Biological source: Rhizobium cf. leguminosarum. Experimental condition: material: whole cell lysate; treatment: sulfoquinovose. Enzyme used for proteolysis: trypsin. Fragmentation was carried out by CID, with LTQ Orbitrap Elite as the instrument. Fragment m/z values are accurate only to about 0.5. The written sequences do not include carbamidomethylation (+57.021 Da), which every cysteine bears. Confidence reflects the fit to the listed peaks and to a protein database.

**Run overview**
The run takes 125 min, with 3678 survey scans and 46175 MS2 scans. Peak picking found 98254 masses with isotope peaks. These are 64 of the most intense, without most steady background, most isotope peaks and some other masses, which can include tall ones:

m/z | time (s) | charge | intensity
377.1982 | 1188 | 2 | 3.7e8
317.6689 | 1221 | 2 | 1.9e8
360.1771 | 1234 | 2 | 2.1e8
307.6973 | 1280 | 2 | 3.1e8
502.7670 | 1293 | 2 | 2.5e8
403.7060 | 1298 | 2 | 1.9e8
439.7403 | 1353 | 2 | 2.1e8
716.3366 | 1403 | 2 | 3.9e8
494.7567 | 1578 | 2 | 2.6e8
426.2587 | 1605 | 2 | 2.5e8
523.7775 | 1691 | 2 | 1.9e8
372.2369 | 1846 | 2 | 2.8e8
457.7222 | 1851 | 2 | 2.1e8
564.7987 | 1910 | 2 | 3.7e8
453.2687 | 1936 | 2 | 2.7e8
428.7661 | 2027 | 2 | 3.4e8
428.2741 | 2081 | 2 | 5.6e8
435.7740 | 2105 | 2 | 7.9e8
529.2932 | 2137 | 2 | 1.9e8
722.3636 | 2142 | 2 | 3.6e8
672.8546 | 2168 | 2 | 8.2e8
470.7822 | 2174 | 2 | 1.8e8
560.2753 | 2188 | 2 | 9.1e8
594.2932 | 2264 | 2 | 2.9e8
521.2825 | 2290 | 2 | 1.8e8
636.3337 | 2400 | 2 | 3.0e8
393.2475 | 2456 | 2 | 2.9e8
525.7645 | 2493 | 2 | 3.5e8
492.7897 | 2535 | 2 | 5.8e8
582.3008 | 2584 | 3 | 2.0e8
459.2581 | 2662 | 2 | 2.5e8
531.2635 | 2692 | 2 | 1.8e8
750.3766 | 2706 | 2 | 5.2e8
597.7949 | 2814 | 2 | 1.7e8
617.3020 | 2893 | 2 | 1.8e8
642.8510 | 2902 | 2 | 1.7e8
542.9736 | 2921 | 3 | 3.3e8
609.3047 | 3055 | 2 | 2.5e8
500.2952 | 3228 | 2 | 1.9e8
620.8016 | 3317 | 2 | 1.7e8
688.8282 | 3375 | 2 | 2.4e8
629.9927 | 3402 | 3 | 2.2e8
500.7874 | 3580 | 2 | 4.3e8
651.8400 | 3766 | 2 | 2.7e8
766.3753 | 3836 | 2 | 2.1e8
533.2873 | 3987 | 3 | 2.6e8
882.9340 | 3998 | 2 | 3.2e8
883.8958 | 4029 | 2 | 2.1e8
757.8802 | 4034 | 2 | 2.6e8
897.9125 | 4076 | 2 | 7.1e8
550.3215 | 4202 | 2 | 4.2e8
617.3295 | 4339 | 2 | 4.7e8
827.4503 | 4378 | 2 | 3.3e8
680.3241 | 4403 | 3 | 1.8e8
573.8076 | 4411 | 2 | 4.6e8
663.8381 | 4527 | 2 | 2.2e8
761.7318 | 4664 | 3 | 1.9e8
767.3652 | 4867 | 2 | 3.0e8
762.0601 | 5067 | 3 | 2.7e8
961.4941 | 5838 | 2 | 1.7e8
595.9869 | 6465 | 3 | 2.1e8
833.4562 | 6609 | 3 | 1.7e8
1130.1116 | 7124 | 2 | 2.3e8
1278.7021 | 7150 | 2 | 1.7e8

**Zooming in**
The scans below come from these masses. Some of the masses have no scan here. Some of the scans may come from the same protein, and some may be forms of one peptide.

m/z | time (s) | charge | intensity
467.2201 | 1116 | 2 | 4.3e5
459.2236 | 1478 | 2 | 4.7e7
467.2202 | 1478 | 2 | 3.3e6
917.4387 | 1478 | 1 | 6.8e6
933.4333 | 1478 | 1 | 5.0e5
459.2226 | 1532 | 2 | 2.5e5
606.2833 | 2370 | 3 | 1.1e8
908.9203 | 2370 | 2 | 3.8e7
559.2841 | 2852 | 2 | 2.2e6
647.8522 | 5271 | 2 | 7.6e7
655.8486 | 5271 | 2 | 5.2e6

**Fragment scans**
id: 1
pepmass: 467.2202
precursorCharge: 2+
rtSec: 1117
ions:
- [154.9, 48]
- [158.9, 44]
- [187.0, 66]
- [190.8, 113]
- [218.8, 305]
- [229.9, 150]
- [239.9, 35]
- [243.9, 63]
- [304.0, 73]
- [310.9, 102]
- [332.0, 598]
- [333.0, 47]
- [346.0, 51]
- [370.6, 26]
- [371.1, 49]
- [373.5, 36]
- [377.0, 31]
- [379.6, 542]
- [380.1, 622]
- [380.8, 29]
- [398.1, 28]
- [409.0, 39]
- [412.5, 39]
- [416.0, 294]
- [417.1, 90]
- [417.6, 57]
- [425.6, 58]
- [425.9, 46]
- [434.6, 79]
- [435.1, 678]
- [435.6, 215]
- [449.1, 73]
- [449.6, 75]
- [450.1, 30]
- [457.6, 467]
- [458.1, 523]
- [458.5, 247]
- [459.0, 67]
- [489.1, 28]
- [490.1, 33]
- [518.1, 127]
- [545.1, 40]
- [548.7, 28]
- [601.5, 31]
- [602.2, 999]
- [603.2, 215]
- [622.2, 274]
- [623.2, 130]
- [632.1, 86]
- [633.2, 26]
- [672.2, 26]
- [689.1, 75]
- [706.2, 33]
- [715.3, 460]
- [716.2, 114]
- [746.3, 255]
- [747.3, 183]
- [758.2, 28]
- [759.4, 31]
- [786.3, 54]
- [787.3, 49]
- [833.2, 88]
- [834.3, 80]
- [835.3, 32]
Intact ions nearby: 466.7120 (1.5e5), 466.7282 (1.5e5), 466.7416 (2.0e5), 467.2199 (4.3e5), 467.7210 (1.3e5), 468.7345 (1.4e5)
Sequences that fit:
- M(+15.99)AIGEPGDK - near certain, 99%
Protein: Copper oxidase (CUJ84_Chr001965, A0A2K9Z267, Rhizobium leguminosarum)
Peak annotations: y4 (416.0), y5 (545.1), y6 (602.2), y7 (715.3), y8 (786.3), b2 (218.8), b3 (332.0), b5 (518.1), b7 (672.2), y4-H2O (398.1), b4-H2O (371.1), a2 (190.8), a5 (490.1), prec-H2O^2 (458.1), y4 isotope (417.1), y6 isotope (603.2), y7 isotope (716.2)

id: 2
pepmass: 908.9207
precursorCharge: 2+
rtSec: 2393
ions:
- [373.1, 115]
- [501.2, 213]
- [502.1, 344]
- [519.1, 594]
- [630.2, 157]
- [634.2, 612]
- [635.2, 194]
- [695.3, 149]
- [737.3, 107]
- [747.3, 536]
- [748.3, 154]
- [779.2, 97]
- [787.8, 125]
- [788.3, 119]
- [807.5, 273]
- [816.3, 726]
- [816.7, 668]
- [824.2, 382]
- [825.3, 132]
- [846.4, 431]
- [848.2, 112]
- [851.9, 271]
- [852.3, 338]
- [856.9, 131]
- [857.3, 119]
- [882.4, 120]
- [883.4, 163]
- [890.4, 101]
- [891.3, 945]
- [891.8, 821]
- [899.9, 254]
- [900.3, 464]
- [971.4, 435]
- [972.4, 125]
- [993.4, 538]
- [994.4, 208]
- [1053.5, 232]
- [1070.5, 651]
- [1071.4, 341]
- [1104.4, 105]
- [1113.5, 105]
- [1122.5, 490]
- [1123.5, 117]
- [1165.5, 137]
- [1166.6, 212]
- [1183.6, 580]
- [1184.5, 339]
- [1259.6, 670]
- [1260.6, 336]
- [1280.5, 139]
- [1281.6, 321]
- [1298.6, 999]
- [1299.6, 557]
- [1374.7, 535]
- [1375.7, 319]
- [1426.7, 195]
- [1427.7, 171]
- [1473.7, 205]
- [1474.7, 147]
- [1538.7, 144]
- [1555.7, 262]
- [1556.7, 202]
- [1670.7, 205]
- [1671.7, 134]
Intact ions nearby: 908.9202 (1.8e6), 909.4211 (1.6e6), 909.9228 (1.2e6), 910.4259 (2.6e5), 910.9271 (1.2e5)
Sequences that fit:
- NAGTVDHEFVLDQEDK - near certain, 99%
Protein: Copper oxidase (CUJ84_Chr001965, A0A2K9Z267, Rhizobium leguminosarum)
Peak annotations: y4 (519.1), y5 (634.2), y6 (747.3), y7 (846.4), y8 (993.4), y9 (1122.5), y10 (1259.6), y10^2 (630.2), y11 (1374.7), y12 (1473.7), y12^2 (737.3), y13^2 (787.8), y14^2 (816.3), y15^2 (852.3), b7 (695.3), b8 (824.2), b9 (971.4), b10 (1070.5), b11 (1183.6), b12 (1298.6), b13 (1426.7), b14 (1555.7), b15 (1670.7), y3-H2O (373.1), y4-H2O (501.2), y9-H2O (1104.4), b10-NH3 (1053.5), b11-H2O (1165.5), b11-NH3 (1166.6), b12-H2O (1280.5), b12-NH3 (1281.6), b14-NH3 (1538.7), prec-H2O^2 (899.9), y5 isotope (635.2), y6 isotope (748.3), b8 isotope (825.3), b9 isotope (972.4), y8 isotope (994.4), b10 isotope (1071.4), y9 isotope (1123.5), b11 isotope (1184.5), y10 isotope (1260.6), b12 isotope (1299.6), y11 isotope (1375.7), b13 isotope (1427.7), y12 isotope (1474.7), b15 isotope (1671.7)

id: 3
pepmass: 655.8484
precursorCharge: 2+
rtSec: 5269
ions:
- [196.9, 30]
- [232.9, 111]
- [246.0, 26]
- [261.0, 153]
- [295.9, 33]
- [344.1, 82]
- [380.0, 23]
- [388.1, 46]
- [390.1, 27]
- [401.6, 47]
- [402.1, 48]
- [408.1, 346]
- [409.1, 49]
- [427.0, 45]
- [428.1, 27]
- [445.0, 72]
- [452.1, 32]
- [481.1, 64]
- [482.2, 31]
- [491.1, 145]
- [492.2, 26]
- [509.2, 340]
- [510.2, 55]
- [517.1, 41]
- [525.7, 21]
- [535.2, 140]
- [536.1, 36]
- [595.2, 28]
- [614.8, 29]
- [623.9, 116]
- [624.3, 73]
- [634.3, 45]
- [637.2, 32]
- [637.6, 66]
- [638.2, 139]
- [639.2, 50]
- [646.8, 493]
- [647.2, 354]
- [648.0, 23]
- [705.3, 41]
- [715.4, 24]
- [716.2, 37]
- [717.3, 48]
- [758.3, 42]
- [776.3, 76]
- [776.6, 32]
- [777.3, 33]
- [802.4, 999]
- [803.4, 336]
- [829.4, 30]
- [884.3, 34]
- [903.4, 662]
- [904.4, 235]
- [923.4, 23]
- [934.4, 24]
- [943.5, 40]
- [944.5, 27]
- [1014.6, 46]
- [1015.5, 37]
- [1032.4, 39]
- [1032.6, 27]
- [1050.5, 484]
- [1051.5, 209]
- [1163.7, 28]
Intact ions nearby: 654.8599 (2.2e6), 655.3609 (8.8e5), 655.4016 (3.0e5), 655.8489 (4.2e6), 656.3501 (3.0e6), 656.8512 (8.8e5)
Sequences that fit:
- M(+15.99)IFTPAVFNVR - toss-up, 50%
- M(+15.99)LFTPAVFNVR - toss-up, 50%
These differ only by I and L, which have the same mass.
Protein: Copper oxidase (CUJ84_Chr001965, A0A2K9Z267, Rhizobium leguminosarum)
Peak annotations, taking the likeliest candidate: y3 (388.1), y4 (535.2), y5 (634.3), y6 (705.3), y7 (802.4), y7^2 (401.6), y8 (903.4), y8^2 (452.1), y9 (1050.5), y9^2 (525.7), y10 (1163.7), b2 (261.0), b3 (408.1), b4 (509.2), b7 (776.3), b8 (923.4), y9-H2O (1032.4), b3-H2O (390.1), b4-H2O (491.1), b7-H2O (758.3), a2 (232.9), a3 (380.0), a4 (481.1), prec-H2O^2 (646.8), b3 isotope (409.1), b4-H2O isotope (492.2), b4 isotope (510.2), y4 isotope (536.1), y7 isotope (803.4), y8 isotope (904.4), y9 isotope (1051.5)

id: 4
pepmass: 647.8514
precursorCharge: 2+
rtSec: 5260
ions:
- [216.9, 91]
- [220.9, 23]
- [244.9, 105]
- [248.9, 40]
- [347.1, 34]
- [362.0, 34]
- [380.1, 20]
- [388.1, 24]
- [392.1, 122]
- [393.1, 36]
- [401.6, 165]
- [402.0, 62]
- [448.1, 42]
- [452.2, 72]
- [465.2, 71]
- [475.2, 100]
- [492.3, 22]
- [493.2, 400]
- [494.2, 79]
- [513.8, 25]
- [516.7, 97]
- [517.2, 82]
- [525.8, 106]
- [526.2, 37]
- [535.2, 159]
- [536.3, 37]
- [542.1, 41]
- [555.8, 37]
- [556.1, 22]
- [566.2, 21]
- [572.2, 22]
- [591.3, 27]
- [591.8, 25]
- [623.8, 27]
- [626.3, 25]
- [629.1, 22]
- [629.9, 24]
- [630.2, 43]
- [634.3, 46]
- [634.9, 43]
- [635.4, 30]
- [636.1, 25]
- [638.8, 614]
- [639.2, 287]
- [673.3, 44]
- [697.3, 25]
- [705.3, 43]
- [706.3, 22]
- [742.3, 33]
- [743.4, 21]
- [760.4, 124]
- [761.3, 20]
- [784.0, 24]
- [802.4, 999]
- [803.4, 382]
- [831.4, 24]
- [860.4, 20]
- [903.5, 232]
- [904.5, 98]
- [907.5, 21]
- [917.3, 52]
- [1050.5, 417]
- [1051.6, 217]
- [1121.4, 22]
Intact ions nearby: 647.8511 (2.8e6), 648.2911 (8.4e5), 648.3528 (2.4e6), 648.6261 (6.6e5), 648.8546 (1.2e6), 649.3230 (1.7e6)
Sequences that fit:
- MIFTPAVFNVR - toss-up, 50%
- MLFTPAVFNVR - toss-up, 50%
These differ only by I and L, which have the same mass.
Protein: Copper oxidase (CUJ84_Chr001965, A0A2K9Z267, Rhizobium leguminosarum)
Peak annotations, taking the likeliest candidate: y3 (388.1), y4 (535.2), y5 (634.3), y6 (705.3), y7 (802.4), y7^2 (401.6), y8 (903.5), y8^2 (452.2), y9 (1050.5), y9^2 (525.8), b2 (244.9), b3 (392.1), b4 (493.2), b7 (760.4), b8 (907.5), y4-H2O (517.2), y9-H2O^2 (516.7), b4-H2O (475.2), b5-H2O (572.2), b7-H2O (742.3), a4 (465.2), prec-H2O^2 (638.8), b3 isotope (393.1), b4 isotope (494.2), y4 isotope (536.3), y6 isotope (706.3), b7-H2O isotope (743.4), b7 isotope (761.3), y7 isotope (803.4), y8 isotope (904.5), y9 isotope (1051.6)

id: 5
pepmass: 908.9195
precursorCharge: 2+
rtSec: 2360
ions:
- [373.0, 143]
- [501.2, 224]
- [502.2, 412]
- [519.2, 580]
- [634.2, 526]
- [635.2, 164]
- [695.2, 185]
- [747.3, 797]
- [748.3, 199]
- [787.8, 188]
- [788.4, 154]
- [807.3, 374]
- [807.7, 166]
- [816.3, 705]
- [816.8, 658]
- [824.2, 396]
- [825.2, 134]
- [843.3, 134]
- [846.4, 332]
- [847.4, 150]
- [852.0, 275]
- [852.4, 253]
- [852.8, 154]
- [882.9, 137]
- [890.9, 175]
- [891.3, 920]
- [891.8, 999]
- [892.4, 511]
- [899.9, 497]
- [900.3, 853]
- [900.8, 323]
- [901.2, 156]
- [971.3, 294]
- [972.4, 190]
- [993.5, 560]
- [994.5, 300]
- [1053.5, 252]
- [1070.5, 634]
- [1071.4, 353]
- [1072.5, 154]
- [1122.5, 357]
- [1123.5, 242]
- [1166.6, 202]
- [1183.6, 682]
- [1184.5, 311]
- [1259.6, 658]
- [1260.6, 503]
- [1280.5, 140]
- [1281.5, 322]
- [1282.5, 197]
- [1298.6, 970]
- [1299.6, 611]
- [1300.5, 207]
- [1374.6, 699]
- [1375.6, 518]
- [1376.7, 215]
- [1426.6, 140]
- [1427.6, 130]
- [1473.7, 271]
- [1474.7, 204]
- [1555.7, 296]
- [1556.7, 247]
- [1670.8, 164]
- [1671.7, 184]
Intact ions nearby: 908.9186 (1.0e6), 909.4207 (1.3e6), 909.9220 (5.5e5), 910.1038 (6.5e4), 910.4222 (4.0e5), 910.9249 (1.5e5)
Same precursor as scan 2. Shared peaks include that scan's y8, y9, y10, y11, y12, y13^2, y14^2 and y15^2.
Sequences that fit:
- NAGTVDHEFVLDQEDK - near certain, 99%
Protein: Copper oxidase (CUJ84_Chr001965, A0A2K9Z267, Rhizobium leguminosarum)
Peak annotations: y4 (519.2), y5 (634.2), y6 (747.3), y7 (846.4), y8 (993.5), y9 (1122.5), y10 (1259.6), y11 (1374.6), y12 (1473.7), y13^2 (787.8), y14^2 (816.3), y15^2 (852.0), b7 (695.2), b8 (824.2), b9 (971.3), b10 (1070.5), b11 (1183.6), b12 (1298.6), b13 (1426.6), b14 (1555.7), b15 (1670.8), y4-H2O (501.2), b10-NH3 (1053.5), b11-NH3 (1166.6), b12-H2O (1280.5), b12-NH3 (1281.5), b8-NH3 or y14-H2O^2 (807.3), prec-H2O^2 (900.3), y5 isotope (635.2), y6 isotope (748.3), b8 isotope (825.2), y7 isotope (847.4), b9 isotope (972.4), y8 isotope (994.5), b10 isotope (1071.4), y9 isotope (1123.5), b11 isotope (1184.5), y10 isotope (1260.6), b12-NH3 isotope (1282.5), b12 isotope (1299.6), y11 isotope (1375.6), b13 isotope (1427.6), y12 isotope (1474.7), b15 isotope (1671.7)

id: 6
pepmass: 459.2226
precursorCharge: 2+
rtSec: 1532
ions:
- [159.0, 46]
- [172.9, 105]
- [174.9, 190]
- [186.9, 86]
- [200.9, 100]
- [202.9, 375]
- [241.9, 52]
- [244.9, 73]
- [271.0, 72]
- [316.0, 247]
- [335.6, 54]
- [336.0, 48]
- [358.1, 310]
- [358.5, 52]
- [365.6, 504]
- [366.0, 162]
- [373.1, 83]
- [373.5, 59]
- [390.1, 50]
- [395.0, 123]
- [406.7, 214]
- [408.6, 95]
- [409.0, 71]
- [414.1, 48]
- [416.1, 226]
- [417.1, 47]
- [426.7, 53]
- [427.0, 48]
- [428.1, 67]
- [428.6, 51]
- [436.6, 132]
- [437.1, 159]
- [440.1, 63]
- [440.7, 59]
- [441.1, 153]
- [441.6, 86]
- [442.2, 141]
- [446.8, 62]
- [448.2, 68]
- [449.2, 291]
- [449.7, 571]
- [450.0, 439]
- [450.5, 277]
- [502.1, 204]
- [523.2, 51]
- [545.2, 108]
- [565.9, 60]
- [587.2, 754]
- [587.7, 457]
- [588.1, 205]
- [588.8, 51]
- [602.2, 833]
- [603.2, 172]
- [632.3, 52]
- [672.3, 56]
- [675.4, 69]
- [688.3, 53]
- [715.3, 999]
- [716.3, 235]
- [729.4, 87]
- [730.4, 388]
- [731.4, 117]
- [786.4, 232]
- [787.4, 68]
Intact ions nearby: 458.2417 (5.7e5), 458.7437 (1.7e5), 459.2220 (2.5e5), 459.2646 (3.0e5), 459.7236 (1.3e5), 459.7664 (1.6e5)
Compared with scan 1, this peptide measures about 16.00 Da lighter. Shared peaks include scan 1's y4, y5, y6, y7 and y8. Shifted by that mass: that scan's b2 to 202.9, b3 to 316.0, b5 to 502.1.
Sequences that fit:
- MAIGEPGDK - near certain, 99%
Protein: Copper oxidase (CUJ84_Chr001965, A0A2K9Z267, Rhizobium leguminosarum)
Peak annotations: y4 (416.1), y5 (545.2), y6 (602.2), y7 (715.3), y7^2 (358.1), y8 (786.4), b2 (202.9), b3 (316.0), b4 (373.1), b5 (502.1), y2-NH3 (244.9), a2 (174.9), prec-H2O^2 (450.0), y4 isotope (417.1), y6 isotope (603.2), y7 isotope (716.3), y8 isotope (787.4)

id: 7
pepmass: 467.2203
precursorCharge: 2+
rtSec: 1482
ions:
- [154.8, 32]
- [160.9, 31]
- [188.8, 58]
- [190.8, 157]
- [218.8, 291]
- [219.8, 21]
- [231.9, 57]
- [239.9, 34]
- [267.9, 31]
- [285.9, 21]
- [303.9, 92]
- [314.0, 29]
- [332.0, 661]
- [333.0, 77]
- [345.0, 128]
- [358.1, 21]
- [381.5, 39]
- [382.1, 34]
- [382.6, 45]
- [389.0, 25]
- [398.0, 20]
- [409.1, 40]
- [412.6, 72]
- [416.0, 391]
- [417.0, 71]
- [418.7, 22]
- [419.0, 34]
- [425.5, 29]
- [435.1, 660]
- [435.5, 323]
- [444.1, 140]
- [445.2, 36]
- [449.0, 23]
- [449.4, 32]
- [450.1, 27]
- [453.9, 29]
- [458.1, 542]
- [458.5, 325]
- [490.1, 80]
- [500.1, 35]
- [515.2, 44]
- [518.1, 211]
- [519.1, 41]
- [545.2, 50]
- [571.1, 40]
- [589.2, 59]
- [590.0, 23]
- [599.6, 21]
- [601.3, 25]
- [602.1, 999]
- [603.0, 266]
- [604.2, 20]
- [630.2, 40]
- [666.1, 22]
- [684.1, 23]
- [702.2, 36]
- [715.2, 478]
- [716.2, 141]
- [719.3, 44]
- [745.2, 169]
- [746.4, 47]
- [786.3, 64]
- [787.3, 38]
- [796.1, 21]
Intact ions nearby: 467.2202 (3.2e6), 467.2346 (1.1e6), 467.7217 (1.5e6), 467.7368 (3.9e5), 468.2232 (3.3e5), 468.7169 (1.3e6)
The same precursor as scan 1, but 6 min later. The peaks in common include that scan's b2, b3, b5, y4, y5, y6, y7 and y8.
Sequences that fit:
- M(+15.99)AIGEPGDK - near certain, 99%
Protein: Copper oxidase (CUJ84_Chr001965, A0A2K9Z267, Rhizobium leguminosarum)
Peak annotations: y4 (416.0), y5 (545.2), y6 (602.1), y7 (715.2), y8 (786.3), b2 (218.8), b3 (332.0), b4 (389.0), b5 (518.1), y4-H2O (398.0), b3-H2O (314.0), b5-H2O (500.1), a3 (303.9), prec-H2O^2 (458.1), y4 isotope (417.0), b5 isotope (519.1), y6 isotope (603.0), y7 isotope (716.2)

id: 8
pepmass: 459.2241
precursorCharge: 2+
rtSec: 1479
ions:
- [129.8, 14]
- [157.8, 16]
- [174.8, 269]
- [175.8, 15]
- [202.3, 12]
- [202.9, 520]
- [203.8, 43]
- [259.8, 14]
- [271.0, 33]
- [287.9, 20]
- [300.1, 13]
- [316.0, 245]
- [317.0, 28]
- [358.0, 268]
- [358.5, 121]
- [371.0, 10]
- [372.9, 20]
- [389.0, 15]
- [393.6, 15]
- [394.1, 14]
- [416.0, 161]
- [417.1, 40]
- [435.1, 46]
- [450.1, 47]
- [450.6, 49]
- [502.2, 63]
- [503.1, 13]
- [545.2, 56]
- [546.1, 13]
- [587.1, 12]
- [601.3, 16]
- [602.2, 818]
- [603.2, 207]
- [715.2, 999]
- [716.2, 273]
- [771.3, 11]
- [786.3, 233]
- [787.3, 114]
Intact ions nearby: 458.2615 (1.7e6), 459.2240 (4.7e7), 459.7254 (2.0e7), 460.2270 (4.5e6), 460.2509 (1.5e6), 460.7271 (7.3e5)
Same precursor as scan 6. Recurring here: that scan's b4, b5, y4, y5, y6, y7, y7^2 and y8.
Sequences that fit:
- MAIGEPGDK - near certain, 99%
Protein: Copper oxidase (CUJ84_Chr001965, A0A2K9Z267, Rhizobium leguminosarum)
Peak annotations: y4 (416.0), y5 (545.2), y6 (602.2), y7 (715.2), y7^2 (358.0), y8 (786.3), b2 (202.9), b3 (316.0), b4 (372.9), b5 (502.2), a2 (174.8), prec-H2O^2 (450.1), y4 isotope (417.1), b5 isotope (503.1), y5 isotope (546.1), y6 isotope (603.2), y7 isotope (716.2), y8 isotope (787.3)

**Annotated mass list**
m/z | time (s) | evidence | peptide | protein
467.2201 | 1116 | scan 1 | M(+15.99)AIGEPGDK | Copper oxidase (A0A2K9Z267)
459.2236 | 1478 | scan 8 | MAIGEPGDK | Copper oxidase (A0A2K9Z267)
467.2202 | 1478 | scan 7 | M(+15.99)AIGEPGDK | Copper oxidase (A0A2K9Z267)
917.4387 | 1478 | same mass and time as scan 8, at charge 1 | MAIGEPGDK | Copper oxidase (A0A2K9Z267)
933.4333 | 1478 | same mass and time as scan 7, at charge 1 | M(+15.99)AIGEPGDK | Copper oxidase (A0A2K9Z267)
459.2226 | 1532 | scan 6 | MAIGEPGDK | Copper oxidase (A0A2K9Z267)
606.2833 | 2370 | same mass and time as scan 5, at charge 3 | NAGTVDHEFVLDQEDK | Copper oxidase (A0A2K9Z267)
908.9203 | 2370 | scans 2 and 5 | NAGTVDHEFVLDQEDK | Copper oxidase (A0A2K9Z267)
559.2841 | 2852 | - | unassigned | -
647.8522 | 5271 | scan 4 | MIFTPAVFNVR (I or L uncertain) | Copper oxidase (A0A2K9Z267)
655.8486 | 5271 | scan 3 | M(+15.99)IFTPAVFNVR (I or L uncertain) | Copper oxidase (A0A2K9Z267)

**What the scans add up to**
- Scans 1, 2, 3, 4, 5, 6, 7 and 8: 3 peptides of Copper oxidase (CUJ84_Chr001965, A0A2K9Z267, Rhizobium leguminosarum). These scans cover residues 31-39, 58-68 and 79-94 of its 159 residues.